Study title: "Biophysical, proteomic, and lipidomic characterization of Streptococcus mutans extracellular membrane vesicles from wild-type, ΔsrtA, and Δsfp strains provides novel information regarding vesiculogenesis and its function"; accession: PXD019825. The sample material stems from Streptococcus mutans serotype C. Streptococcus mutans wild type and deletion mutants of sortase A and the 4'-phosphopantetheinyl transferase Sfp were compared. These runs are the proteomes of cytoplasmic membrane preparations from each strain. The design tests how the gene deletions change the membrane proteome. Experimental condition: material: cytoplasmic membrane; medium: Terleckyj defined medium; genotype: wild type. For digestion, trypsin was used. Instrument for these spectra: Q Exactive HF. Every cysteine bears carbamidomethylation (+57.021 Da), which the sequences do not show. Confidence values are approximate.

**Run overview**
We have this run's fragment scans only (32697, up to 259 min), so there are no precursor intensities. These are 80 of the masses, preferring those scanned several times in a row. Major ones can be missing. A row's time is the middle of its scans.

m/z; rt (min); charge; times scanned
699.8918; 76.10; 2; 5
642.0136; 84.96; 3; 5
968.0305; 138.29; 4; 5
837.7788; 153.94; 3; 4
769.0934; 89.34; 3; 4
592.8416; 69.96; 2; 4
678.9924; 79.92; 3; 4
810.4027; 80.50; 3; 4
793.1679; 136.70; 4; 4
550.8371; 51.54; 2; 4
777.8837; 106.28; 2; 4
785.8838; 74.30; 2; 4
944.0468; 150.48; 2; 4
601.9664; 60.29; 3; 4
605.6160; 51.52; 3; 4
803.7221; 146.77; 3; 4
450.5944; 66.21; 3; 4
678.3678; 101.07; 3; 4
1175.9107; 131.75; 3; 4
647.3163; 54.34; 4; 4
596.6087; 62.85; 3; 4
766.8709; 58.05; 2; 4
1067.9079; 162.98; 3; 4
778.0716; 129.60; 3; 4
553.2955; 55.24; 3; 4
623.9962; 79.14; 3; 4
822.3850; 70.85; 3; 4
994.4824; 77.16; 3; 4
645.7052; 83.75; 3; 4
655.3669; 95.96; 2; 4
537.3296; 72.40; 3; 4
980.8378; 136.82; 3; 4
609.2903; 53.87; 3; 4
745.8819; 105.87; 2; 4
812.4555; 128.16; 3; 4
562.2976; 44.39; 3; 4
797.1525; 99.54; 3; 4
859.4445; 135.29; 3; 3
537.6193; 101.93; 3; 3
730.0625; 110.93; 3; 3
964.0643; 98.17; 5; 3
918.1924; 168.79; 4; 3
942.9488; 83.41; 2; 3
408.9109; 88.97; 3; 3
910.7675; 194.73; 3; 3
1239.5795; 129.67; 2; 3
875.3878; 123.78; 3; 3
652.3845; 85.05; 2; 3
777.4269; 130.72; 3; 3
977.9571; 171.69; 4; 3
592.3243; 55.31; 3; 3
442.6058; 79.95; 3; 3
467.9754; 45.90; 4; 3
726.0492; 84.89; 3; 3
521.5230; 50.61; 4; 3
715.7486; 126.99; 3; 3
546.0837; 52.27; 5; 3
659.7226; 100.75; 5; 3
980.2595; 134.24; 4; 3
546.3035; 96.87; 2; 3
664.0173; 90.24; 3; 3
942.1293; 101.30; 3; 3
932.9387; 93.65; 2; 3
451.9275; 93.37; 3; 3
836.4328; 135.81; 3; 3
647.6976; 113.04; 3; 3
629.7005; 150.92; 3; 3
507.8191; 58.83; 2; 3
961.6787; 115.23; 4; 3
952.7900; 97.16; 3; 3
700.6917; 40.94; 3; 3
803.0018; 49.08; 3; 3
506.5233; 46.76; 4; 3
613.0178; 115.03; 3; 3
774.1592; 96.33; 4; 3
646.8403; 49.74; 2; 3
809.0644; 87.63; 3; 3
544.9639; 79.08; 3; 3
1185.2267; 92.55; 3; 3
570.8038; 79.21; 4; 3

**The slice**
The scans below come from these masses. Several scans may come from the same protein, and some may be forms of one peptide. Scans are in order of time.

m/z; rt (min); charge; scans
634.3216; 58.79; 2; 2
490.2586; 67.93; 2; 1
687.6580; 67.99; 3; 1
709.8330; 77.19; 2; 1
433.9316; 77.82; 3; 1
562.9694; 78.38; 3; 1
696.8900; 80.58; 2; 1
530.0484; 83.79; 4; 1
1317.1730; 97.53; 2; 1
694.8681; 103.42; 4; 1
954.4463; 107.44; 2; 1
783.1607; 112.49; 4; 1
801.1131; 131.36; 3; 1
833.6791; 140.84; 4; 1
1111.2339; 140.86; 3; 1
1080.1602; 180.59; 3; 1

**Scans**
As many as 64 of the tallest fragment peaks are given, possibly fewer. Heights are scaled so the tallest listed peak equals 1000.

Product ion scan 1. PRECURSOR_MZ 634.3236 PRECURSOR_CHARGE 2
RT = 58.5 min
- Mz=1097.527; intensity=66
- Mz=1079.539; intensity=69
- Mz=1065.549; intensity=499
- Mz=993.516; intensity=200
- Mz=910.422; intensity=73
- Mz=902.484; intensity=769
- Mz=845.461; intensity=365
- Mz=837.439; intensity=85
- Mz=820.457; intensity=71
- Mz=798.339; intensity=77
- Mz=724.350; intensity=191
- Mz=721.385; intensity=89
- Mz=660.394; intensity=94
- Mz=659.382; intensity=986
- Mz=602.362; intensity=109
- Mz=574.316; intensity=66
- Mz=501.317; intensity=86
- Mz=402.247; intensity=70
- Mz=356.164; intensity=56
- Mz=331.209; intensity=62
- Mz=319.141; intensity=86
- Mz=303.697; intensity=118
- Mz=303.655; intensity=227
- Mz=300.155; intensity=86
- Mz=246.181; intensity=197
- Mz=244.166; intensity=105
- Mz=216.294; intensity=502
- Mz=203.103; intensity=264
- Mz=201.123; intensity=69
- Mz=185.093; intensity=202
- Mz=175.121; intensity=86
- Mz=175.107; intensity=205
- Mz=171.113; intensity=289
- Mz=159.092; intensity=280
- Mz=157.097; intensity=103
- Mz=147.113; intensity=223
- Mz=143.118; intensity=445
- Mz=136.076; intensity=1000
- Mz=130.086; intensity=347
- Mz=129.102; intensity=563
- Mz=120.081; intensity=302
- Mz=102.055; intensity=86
Hits:
* TTYGWGTVAGVR (0.99)
Source protein: S1 RNA-binding domain-containing protein (IGS65_000640, A0AAX1K3U7)
Fragment ions: imm. Y at 136.08, y(7) at 659.38, y(9) at 902.48, int GV-CO at 129.10, y(10) at 1065.55, int VA-CO at 143.12, y(8) at 845.46, int VA at 171.11, imm. W at 159.09, b(2) at 203.10, a(2) at 175.11, b(2)-H2O at 185.09, y(6) at 602.36, int GV at 157.10, y(1) at 175.12, y(5) at 501.32, y(4) at 402.25, int TV at 201.12, y(3) at 331.21
Likely co-fragmented peptide: NGFEVFTQTPK, 2+, precursor 634.32. Ions: y(1) at 147.11, y(2) at 244.17, b(3) at 319.14, y(5) at 574.32, y(6) at 721.39, y(7) at 820.46

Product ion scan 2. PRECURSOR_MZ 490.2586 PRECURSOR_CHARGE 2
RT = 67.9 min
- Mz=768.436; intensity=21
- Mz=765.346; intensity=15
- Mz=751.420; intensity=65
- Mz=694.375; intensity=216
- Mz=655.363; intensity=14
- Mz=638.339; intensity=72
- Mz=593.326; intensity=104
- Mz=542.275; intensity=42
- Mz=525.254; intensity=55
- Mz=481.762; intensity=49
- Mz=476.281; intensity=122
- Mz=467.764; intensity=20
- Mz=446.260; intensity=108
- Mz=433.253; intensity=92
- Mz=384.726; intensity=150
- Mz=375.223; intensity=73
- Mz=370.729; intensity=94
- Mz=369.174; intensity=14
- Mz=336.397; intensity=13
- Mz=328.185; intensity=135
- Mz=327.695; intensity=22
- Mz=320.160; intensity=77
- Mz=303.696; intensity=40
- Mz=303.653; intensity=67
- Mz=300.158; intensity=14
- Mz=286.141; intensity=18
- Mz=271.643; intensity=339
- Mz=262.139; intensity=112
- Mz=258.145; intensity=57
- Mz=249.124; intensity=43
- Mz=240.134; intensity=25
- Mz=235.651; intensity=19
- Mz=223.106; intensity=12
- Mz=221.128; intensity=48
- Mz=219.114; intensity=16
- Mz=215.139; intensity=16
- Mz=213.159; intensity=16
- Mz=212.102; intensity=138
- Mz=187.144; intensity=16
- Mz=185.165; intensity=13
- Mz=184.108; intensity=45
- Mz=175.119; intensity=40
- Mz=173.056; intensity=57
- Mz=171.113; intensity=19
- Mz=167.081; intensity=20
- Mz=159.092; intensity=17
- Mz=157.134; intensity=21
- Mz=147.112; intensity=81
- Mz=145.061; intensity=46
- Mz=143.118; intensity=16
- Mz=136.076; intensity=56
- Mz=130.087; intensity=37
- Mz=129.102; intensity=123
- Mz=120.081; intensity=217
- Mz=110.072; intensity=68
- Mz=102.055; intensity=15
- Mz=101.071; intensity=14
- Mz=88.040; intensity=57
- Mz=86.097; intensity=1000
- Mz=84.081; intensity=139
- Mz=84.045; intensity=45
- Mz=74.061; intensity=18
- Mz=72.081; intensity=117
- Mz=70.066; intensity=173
Hits:
* DGLTFALDK (0.99)
Source protein: S1 RNA-binding domain-containing protein (IGS65_000640, A0AAX1K3U7)
Fragment ions: imm. L/I at 86.10, imm. F at 120.08, y(6) at 694.38, imm. K-NH3 at 84.08, y(1)-H2O at 129.10, y(2) at 262.14, y(4) at 446.26, y(5) at 593.33, y(1) at 147.11, int TFA at 320.16, y(3) at 375.22, a(3) at 258.15, b(2) at 173.06, a(1) at 88.04, int TF-CO at 221.13, a(2) at 145.06, int TF at 249.12, y(1)-NH3 at 130.09, int GL at 171.11, b(3) at 286.14, imm. T at 74.06, int LT at 215.14, int GL-CO at 143.12, int FA at 219.11, int LT-CO at 187.14, b(4)-H2O at 369.17

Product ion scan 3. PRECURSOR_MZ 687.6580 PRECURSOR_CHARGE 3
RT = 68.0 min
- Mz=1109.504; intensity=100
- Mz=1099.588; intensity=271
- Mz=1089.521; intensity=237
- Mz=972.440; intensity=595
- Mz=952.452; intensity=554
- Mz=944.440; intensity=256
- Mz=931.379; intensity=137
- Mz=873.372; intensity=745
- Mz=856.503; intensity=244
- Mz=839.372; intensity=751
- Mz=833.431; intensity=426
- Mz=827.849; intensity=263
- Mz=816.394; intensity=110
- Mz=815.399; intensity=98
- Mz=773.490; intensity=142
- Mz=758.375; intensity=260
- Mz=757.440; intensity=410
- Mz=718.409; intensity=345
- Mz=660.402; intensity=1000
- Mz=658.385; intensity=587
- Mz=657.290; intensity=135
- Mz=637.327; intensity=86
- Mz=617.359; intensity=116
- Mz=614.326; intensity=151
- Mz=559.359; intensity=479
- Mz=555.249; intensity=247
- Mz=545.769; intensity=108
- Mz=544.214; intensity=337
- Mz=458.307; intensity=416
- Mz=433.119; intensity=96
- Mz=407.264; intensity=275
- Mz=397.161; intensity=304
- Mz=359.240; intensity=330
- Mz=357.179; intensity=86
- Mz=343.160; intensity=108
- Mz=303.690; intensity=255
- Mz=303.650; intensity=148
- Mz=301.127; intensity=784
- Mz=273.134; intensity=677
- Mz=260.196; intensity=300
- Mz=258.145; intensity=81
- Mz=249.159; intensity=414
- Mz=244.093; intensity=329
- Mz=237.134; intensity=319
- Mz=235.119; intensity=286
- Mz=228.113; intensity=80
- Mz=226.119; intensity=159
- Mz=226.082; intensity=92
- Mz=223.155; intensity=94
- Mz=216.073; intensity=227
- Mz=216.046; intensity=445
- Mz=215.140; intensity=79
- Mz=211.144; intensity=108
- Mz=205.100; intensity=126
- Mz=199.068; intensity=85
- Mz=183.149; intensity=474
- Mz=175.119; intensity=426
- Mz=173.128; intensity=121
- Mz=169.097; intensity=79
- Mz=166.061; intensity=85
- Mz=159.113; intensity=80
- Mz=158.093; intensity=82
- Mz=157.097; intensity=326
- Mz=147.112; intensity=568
Hits:
* HYNEITDVHISDDDFLK (0.99)
Source protein: GTP-binding protein (SMU_1801c, Q8DSI4)
Fragment ions: b(2) at 301.13, y(7) at 839.37, b(7) at 873.37, a(2) at 273.13, b(8) at 972.44, y(1) at 147.11, y(8) at 952.45, b(4) at 544.21, b(3)-H2O at 397.16, y(2) at 260.20, y(3) at 407.26, b(14) 2+ at 827.85, a(8) at 944.44, b(9) 2+ at 555.25, y(9) at 1089.52, b(5) at 657.29, b(9) at 1109.50, int SDDD at 433.12, y(5) at 637.33, int NEI at 357.18

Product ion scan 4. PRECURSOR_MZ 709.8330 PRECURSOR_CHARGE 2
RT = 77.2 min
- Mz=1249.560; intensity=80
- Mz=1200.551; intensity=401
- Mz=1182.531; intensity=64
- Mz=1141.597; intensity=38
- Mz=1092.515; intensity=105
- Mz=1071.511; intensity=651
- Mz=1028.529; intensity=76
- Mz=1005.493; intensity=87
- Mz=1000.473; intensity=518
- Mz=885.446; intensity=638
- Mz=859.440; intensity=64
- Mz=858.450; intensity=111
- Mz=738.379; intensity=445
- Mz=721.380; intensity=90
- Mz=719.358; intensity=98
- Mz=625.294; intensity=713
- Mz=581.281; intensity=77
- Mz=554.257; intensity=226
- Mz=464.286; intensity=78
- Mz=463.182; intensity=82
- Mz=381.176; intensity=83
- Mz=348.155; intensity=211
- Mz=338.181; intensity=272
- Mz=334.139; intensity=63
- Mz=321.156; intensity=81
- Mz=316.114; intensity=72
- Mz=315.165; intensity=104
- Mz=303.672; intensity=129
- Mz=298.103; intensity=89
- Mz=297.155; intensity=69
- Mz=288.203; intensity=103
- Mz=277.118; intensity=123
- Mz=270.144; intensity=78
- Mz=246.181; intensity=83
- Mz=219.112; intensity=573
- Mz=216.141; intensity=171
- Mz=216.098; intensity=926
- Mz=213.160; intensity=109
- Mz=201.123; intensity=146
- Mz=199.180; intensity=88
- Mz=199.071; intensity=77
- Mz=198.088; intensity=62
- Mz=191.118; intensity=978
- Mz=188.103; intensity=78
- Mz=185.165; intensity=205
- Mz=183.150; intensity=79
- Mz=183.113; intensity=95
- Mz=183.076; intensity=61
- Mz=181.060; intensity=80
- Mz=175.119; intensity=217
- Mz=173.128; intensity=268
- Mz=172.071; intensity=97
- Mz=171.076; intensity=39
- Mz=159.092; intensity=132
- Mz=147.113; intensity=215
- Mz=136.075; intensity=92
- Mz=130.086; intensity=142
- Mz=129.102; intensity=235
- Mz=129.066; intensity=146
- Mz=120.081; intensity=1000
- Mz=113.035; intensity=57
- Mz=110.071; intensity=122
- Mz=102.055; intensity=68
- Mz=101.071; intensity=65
Hits:
* AFEADFIASEYR (0.99)
Source protein: Cof-type HAD-IIB family hydrolase (IGS65_005840, A0AAX1K0D3)
Fragment ions: imm. F at 120.08, a(2) at 191.12, y(5) at 625.29, y(9) at 1071.51, y(7) at 885.45, b(2) at 219.11, y(8) at 1000.47, y(6) at 738.38, y(10) at 1200.55, y(2) at 338.18, y(4) at 554.26, y(1) at 175.12, b(3) at 348.16, int FE at 277.12, imm. Y at 136.08, int EAD-H2O at 298.10, int FEAD at 463.18, y(2)-NH3 at 321.16, int EAD at 316.11, imm. E at 102.06, y(10)-H2O at 1182.53, int ADF at 334.14

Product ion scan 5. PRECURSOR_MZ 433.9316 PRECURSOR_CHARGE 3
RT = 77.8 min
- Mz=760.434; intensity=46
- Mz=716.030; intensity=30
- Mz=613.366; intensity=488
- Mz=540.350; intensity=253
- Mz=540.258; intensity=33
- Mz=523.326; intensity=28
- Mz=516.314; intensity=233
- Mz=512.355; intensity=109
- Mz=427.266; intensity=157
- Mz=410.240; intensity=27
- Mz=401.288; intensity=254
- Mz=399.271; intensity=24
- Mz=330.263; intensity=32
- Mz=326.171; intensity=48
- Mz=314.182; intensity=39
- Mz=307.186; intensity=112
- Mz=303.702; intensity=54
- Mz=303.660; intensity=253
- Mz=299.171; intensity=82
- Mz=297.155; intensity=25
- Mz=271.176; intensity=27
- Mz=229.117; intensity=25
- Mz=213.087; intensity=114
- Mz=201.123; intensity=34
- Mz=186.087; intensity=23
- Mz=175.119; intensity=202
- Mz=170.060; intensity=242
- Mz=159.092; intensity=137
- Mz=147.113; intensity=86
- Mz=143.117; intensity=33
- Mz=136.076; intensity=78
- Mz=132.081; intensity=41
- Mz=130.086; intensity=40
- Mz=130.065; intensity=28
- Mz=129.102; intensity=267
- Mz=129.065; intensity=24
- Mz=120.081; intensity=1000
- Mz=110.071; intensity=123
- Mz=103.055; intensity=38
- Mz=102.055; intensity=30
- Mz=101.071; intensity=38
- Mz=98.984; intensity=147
Hits:
* KGQLLFPDLLR (0.99)
Source protein: Metallophosphoesterase (IGS65_005325, A0AAX1K0Q8)
Fragment ions: imm. F at 120.08, y(5) at 613.37, y(3) at 401.29, b(5) at 540.35, y(4) at 516.31, y(1) at 175.12, b(4) at 427.27, int PD at 213.09, y(5) 2+ at 307.19, a(5) at 512.36, int GQL at 299.17, int PDL at 326.17, y(6) at 760.43, b(3) at 314.18, imm. Q at 101.07, int DL-CO at 201.12, b(5)-NH3 at 523.33, y(2)-NH3 at 271.18, b(4)-NH3 at 410.24, b(3)-NH3 at 297.16, int DL at 229.12, a(4) at 399.27, int GQ at 186.09

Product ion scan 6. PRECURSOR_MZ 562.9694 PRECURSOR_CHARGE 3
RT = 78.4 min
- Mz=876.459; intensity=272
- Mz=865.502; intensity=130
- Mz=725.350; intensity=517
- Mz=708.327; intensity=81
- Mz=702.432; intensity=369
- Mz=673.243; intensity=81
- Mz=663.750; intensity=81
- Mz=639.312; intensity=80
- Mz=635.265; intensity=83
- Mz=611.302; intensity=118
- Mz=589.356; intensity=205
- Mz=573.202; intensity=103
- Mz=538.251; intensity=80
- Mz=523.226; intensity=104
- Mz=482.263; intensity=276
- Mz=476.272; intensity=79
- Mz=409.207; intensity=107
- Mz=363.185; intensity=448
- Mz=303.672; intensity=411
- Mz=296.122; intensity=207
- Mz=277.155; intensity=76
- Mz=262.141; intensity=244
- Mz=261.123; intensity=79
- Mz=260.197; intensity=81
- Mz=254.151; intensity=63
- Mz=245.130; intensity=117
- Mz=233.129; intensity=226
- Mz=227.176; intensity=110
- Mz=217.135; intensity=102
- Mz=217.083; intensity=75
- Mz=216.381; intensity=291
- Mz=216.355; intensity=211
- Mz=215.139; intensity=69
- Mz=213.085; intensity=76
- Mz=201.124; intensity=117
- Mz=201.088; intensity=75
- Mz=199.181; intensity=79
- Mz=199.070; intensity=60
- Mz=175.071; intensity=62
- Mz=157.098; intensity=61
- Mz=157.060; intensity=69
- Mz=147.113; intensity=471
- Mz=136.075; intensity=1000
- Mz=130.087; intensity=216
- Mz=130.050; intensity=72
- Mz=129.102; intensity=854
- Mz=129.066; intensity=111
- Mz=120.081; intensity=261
Hits: no peptide assigned

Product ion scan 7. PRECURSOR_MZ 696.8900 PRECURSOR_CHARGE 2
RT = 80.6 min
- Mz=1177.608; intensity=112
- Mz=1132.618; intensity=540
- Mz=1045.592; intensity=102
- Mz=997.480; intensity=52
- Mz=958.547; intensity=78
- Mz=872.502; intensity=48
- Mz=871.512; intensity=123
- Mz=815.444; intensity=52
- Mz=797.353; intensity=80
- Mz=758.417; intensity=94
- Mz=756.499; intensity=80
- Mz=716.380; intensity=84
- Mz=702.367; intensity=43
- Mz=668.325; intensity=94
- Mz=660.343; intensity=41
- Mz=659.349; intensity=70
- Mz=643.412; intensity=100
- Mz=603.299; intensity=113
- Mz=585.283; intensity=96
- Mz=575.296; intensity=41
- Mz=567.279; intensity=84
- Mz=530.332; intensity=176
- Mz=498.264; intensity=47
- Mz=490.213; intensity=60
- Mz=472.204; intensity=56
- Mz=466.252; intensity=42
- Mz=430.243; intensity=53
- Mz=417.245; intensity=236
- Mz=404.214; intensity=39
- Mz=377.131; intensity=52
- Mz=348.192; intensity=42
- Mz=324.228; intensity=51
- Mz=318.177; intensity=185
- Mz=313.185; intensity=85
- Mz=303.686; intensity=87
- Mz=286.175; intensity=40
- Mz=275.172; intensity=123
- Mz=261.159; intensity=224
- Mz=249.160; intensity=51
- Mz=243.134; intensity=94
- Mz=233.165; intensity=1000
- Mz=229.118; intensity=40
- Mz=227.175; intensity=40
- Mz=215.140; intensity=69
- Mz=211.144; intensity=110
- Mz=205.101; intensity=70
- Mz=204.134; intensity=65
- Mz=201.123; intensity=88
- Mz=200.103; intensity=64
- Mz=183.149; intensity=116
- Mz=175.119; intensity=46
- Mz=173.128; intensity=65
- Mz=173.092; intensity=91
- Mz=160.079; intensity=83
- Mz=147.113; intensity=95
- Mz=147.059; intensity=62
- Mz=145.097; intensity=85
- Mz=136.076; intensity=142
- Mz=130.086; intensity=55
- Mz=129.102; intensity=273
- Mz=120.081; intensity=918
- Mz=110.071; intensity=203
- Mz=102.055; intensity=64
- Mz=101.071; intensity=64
Hits:
* FISSSDLLLVGNK (0.99)
Source protein: GTP-binding protein (SMU_1801c, Q8DSI4)
Fragment ions: a(2) at 233.17, imm. F at 120.08, b(11) at 1132.62, y(1)-H2O at 129.10, y(4) at 417.25, b(2) at 261.16, y(3) at 318.18, y(5) at 530.33, y(8) at 871.51, y(10) at 1045.59, y(6) at 643.41, y(1) at 147.11, int IS at 201.12, y(7) at 756.50, y(9) at 958.55, int IS-CO at 173.13, y(1)-NH3 at 130.09, int SSSD at 377.13, b(3) at 348.19, int DL at 229.12, int LL at 227.18

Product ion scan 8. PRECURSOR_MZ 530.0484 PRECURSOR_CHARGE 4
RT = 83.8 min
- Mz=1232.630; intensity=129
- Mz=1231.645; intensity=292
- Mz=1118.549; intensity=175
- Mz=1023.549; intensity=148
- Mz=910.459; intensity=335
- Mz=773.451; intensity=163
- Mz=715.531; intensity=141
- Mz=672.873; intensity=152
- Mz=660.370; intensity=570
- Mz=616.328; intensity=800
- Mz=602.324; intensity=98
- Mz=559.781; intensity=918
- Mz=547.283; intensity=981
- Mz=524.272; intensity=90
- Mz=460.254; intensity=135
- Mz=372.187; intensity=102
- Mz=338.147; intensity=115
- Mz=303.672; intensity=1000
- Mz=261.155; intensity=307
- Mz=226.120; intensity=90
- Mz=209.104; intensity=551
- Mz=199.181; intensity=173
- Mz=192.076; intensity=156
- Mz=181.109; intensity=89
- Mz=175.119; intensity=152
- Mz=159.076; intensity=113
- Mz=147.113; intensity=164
Hits:
* AHEEGLRPLDLILISAQNK (0.99)
Source protein: GTP-binding protein (SMU_1801c, Q8DSI4)
Fragment ions: y(5) at 547.28, b(10) 2+ at 559.78, b(11) 2+ at 616.33, y(6) at 660.37, b(2) at 209.10, y(2) at 261.16, b(11) at 1231.65, b(10) at 1118.55, y(1) at 147.11, y(7) at 773.45, b(12) 2+ at 672.87, y(4) at 460.25, b(3) at 338.15, int SA at 159.08, y(3)-NH3 at 372.19, a(2) at 181.11

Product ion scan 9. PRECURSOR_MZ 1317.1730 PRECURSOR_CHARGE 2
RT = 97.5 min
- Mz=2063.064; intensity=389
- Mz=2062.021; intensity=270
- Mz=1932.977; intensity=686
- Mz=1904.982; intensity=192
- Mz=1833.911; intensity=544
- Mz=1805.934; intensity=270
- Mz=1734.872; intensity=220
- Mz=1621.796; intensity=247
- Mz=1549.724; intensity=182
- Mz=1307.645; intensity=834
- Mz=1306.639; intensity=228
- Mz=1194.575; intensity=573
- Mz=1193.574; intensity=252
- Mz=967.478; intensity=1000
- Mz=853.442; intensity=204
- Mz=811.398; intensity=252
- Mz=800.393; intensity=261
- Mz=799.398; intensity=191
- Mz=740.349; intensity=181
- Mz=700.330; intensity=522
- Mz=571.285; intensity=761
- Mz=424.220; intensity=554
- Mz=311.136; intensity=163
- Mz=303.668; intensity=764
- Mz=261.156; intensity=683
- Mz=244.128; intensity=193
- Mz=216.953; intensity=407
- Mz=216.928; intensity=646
Hits: not identified

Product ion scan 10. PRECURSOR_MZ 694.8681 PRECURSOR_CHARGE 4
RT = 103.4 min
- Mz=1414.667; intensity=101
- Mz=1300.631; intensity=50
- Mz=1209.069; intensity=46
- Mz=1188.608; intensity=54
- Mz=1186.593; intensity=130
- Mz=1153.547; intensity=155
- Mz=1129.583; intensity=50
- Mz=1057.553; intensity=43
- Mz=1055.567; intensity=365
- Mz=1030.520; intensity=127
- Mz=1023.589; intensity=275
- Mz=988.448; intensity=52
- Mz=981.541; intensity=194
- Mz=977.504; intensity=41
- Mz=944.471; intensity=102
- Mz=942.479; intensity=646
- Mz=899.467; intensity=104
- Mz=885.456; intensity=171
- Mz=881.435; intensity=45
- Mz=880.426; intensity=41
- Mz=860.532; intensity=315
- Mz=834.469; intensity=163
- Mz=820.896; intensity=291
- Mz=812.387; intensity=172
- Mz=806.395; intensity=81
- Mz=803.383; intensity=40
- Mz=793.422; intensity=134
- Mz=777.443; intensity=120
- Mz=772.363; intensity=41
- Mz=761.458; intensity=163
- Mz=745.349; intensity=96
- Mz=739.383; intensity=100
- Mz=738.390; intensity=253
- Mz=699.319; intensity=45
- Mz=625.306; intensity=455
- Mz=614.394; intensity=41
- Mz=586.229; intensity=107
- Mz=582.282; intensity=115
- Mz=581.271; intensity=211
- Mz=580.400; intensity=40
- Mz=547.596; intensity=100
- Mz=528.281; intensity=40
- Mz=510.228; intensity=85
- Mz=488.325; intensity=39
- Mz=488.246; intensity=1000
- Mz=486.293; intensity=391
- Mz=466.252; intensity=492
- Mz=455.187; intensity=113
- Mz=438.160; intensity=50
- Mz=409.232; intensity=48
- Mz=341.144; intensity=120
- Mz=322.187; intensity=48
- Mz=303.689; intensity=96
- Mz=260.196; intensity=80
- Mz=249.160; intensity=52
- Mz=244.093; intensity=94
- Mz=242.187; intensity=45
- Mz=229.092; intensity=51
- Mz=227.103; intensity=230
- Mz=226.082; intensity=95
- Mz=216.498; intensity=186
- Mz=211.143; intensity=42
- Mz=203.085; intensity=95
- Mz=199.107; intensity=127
Hits:
* LKLTGTFVYLPENNMLGFIHPSER (0.99)
Source protein: S1 RNA-binding domain-containing protein (IGS65_000640, A0AAX1K3U7)
Fragment ions: y(4) at 488.25, y(8) at 942.48, y(5) at 625.31, y(9) at 1055.57, b(8) at 860.53, y(14) 2+ at 820.90, b(9) at 1023.59, y(6) at 738.39, int PE at 227.10, y(14)-NH3 2+ at 812.39, y(7) at 885.46, b(7) at 761.46, y(10) at 1186.59, int PE-CO at 199.11, int PEN at 341.14, int PENN at 455.19, int PENNM at 586.23, y(12) at 1414.67, y(14) 3+ at 547.60, int EN-H2O at 226.08, int EN at 244.09, int NN at 229.09, y(11) at 1300.63, b(2) at 242.19, int LP at 211.14, y(13) 2+ at 772.36, b(6) at 614.39, y(9) 2+ at 528.28

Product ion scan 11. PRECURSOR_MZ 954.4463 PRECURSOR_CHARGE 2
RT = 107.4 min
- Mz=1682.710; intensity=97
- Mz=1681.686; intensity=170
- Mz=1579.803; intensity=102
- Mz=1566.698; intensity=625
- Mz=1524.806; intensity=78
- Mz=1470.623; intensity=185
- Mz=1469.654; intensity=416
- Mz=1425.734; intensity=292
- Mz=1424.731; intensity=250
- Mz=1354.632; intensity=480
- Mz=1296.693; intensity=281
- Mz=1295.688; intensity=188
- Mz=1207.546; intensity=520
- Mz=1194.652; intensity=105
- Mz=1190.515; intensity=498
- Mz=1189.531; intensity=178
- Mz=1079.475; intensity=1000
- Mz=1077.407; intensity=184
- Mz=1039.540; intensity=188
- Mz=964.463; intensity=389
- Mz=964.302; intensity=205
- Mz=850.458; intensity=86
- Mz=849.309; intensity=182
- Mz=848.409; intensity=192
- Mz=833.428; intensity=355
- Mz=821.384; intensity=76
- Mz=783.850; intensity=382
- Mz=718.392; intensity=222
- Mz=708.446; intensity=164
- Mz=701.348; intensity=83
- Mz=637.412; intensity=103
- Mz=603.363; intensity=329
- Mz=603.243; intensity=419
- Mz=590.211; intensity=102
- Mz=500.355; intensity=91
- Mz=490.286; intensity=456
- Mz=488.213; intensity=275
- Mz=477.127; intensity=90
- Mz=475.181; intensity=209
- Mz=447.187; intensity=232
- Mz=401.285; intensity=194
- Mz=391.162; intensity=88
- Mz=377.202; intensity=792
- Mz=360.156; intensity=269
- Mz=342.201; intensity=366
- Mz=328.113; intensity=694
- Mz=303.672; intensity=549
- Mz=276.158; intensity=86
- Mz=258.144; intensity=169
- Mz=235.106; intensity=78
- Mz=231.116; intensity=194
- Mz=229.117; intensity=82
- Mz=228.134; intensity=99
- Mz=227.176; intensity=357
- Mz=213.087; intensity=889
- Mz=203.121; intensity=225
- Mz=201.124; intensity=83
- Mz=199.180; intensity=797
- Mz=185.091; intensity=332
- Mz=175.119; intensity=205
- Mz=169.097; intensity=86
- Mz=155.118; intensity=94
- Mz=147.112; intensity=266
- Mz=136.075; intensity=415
Hits:
* LLDPDFQDMDDIITEK (0.99)
Source protein: Shikimate kinase (aroK, A0AAX1K5B1)
Fragment ions: y(9) at 1079.48, int DP at 213.09, a(2) at 199.18, y(3) at 377.20, int DPD at 328.11, y(13) at 1566.70, y(10) at 1207.55, b(10) at 1190.52, y(11) at 1354.63, y(4) at 490.29, int PDFQD at 603.24, y(12) at 1469.65, y(8) at 964.46, y(13) 2+ at 783.85, b(3) at 342.20, b(2) at 227.18, y(7) at 833.43, int DP-CO at 185.09, y(5) at 603.36, int PDFQ at 488.21, int PDF at 360.16, y(1) at 147.11, y(6) at 718.39, int DPDF at 475.18, y(10)-H2O at 1189.53, y(2)-H2O at 258.14, int DMDD at 477.13, int DFQ at 391.16, y(2) at 276.16, b(6) at 701.35, int LD-CO at 201.12, int LD at 229.12

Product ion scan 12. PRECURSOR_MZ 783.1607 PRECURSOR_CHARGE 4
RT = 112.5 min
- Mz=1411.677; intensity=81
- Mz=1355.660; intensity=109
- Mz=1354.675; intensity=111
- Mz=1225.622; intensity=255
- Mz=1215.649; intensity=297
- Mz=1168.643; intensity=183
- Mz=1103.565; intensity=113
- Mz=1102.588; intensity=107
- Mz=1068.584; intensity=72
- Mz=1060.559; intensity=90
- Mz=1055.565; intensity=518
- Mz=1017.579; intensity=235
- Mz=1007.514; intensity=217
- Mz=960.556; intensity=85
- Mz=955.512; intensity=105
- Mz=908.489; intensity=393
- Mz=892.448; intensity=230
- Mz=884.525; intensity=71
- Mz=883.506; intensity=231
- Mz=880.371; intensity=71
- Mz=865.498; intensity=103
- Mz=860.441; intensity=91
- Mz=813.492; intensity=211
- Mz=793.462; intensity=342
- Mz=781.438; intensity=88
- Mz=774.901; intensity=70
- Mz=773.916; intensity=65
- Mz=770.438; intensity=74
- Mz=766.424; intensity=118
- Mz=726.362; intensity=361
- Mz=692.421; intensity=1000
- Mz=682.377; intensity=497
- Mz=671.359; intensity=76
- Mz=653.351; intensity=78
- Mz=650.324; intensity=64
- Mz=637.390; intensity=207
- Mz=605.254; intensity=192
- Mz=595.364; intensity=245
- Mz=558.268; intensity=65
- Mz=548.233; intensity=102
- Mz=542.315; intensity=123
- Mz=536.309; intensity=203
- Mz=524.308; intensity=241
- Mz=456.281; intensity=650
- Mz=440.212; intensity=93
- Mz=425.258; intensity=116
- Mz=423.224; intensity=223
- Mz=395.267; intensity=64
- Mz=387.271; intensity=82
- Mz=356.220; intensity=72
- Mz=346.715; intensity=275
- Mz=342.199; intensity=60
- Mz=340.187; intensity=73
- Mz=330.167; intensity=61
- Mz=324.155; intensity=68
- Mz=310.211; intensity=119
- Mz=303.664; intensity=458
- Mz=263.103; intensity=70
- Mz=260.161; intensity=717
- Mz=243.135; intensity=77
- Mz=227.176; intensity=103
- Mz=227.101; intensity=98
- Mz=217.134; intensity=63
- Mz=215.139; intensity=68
Hits:
* FPGTTLDKIEIPLNDGSYIFDTPGIIHR (0.90)
Source protein: GTP-binding protein (SMU_1801c, Q8DSI4) (or a close relative)
Fragment ions: y(6) at 692.42, y(9) at 1055.57, y(8) at 908.49, y(7) at 793.46, b(11) at 1215.65, y(6) 2+ at 346.72, y(5) at 595.36, y(10) at 1168.64, y(3) at 425.26, b(10) at 1102.59, b(9)-H2O at 955.51, int PLND at 440.21, b(8) at 860.44, b(14) 2+ at 770.44, int EIP at 340.19, a(2) at 217.13

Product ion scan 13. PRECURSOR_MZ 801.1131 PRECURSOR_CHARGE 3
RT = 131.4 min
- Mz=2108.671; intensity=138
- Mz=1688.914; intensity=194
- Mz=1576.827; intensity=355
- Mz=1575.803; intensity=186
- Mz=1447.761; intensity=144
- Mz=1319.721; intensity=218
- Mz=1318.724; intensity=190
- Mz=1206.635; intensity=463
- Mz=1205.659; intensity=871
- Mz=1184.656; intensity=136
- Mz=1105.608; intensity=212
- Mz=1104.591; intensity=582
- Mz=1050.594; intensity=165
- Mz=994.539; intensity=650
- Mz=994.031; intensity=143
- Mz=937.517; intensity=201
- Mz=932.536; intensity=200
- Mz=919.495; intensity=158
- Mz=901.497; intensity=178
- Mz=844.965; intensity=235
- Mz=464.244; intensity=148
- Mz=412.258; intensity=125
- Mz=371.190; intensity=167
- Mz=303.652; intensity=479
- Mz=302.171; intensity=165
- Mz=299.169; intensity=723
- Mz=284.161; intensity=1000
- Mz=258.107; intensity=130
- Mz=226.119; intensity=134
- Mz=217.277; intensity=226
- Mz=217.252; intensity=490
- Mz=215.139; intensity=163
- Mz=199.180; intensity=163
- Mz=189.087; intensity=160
Hits:
* STLINAIIQEITGDKNIITTSR (0.99)
Source protein: GTP-binding protein (SMU_1801c, Q8DSI4)
Fragment ions: b(3)-H2O at 284.16, y(11) at 1205.66, int INA at 299.17, y(10) at 1104.59, y(15) 2+ at 844.97, y(12) iso1 at 1319.72, b(21)-NH3 2+ at 1105.61, b(9)-NH3 at 937.52, y(8) at 932.54, y(15) at 1688.91, y(12) at 1318.72, y(14) at 1575.80, y(16) 2+ at 901.50, int IQE at 371.19, b(3) at 302.17, y(19) 2+ at 1050.59, int TL at 215.14, b(2) at 189.09, y(4) at 464.24, y(13) at 1447.76, y(18) 2+ at 994.03, int QE at 258.11

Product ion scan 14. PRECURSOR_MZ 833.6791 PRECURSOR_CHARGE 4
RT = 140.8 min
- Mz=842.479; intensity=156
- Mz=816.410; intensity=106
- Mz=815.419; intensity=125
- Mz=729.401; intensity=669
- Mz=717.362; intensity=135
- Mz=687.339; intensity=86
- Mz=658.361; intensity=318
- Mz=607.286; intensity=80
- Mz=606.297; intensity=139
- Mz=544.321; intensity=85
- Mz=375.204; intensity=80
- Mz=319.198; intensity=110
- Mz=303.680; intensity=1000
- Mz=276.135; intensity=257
Hits:
* FQVTQTELLEICHDIFSQADLLANQQIR isolated at M+1 (0.60)
Source protein: Metallophosphoesterase (IGS65_005325, A0AAX1K0Q8), if the peptide is right
Fragment ions: y(6) at 729.40, y(5) at 658.36, b(2) at 276.14, y(7) at 842.48, y(4) at 544.32, b(3) at 375.20

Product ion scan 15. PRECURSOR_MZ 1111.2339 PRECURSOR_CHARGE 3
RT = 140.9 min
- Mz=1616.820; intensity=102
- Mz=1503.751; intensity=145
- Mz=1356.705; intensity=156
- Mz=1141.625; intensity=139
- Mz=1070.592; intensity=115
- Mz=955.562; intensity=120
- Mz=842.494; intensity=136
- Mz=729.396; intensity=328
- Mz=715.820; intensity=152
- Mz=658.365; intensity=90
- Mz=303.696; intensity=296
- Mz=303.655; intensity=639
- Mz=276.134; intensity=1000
Hits:
* FQVTQTELLEICHDIFSQADLLANQQIR isolated at M+1 (0.90)
Source protein: Metallophosphoesterase (IGS65_005325, A0AAX1K0Q8)
Fragment ions: b(2) at 276.13, y(6) at 729.40, y(12) at 1356.71, y(10) at 1141.63, y(7) at 842.49, y(8) at 955.56, y(9) at 1070.59, y(5) at 658.37

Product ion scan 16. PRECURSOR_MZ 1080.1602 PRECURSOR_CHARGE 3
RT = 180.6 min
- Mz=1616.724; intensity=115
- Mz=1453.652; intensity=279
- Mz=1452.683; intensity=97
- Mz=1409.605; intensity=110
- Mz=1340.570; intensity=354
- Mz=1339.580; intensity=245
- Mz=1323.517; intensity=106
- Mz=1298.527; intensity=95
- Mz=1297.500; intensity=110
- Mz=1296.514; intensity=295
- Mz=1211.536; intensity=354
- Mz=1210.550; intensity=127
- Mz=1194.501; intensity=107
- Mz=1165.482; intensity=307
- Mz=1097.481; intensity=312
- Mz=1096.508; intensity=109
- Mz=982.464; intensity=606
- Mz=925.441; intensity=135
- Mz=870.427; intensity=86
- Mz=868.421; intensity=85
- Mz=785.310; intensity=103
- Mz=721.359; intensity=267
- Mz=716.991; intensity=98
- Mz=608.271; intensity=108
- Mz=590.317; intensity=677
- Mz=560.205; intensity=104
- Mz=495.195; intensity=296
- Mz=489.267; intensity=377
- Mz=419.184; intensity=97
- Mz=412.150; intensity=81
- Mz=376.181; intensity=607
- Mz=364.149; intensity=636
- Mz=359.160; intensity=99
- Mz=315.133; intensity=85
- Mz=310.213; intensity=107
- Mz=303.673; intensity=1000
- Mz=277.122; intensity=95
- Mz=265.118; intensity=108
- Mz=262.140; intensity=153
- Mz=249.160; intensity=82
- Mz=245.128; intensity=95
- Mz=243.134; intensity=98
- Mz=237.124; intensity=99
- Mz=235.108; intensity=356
Hits:
* SFEMLENDAQMILTYLENNGGFMTLNDK (0.99)
Source protein: S1 RNA-binding domain-containing protein (IGS65_000640, A0AAX1K3U7)
Fragment ions: y(5) at 590.32, b(3) at 364.15, y(3) at 376.18, y(9) at 982.46, y(4) at 489.27, b(2) at 235.11, b(10) at 1165.48, b(4) at 495.20, b(11) at 1296.51, y(6) at 721.36, y(12) at 1339.58, y(2) at 262.14, y(8) at 925.44, y(11) at 1210.55, b(12) at 1409.61, y(10) at 1096.51, int TY at 265.12, b(5) at 608.27, y(3)-NH3 at 359.16, int TY-CO at 237.12, int LE at 243.13, y(13) at 1452.68, y(7) at 868.42

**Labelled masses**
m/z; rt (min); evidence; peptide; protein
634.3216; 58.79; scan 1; TTYGWGTVAGVR; S1 RNA-binding domain-containing protein (A0AAX1K3U7)
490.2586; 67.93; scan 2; DGLTFALDK; S1 RNA-binding domain-containing protein (A0AAX1K3U7)
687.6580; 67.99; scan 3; HYNEITDVHISDDDFLK; GTP-binding protein (Q8DSI4)
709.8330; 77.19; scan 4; AFEADFIASEYR; Cof-type HAD-IIB family hydrolase (A0AAX1K0D3)
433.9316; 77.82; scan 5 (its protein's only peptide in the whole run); KGQLLFPDLLR; Metallophosphoesterase (A0AAX1K0Q8) (rests on one peptide)
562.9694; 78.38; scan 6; unknown; -
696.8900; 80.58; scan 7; FISSSDLLLVGNK; GTP-binding protein (Q8DSI4)
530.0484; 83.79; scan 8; AHEEGLRPLDLILISAQNK; GTP-binding protein (Q8DSI4)
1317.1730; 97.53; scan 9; unknown; -
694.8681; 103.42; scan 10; LKLTGTFVYLPENNMLGFIHPSER; S1 RNA-binding domain-containing protein (A0AAX1K3U7)
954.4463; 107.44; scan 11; LLDPDFQDMDDIITEK; aroK
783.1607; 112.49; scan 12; FPGTTLDKIEIPLNDGSYIFDTPGIIHR; GTP-binding protein (Q8DSI4) (or a close relative)
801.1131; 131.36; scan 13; STLINAIIQEITGDKNIITTSR; GTP-binding protein (Q8DSI4)
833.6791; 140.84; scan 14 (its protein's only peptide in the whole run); FQVTQTELLEICHDIFSQADLLANQQIR isolated at M+1 (uncertain); Metallophosphoesterase (A0AAX1K0Q8), if the peptide is right (rests on one peptide)
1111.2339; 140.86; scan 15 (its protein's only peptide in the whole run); FQVTQTELLEICHDIFSQADLLANQQIR isolated at M+1; Metallophosphoesterase (A0AAX1K0Q8) (rests on one peptide)
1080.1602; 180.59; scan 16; SFEMLENDAQMILTYLENNGGFMTLNDK; S1 RNA-binding domain-containing protein (A0AAX1K3U7)

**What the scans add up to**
- Scans 1, 2, 10 and 16: 4 peptides of S1 RNA-binding domain-containing protein (IGS65_000640, A0AAX1K3U7). These scans cover residues 26-34, 69-80, 162-185 and 217-244 of its 286 residues.
- Scans 3, 7, 8, 12 and 13: 5 peptides of GTP-binding protein (SMU_1801c, Q8DSI4). These scans cover residues 48-64, 96-108, 129-147 and 177-226 of its 368 residues. 1 of the peptides could also come from a close relative.
- Scans 5 and 15: 2 peptides of Metallophosphoesterase (IGS65_005325, A0AAX1K0Q8). These scans cover residues 337-364 and 422-432 of its 443 residues. Scan 14 may belong here too.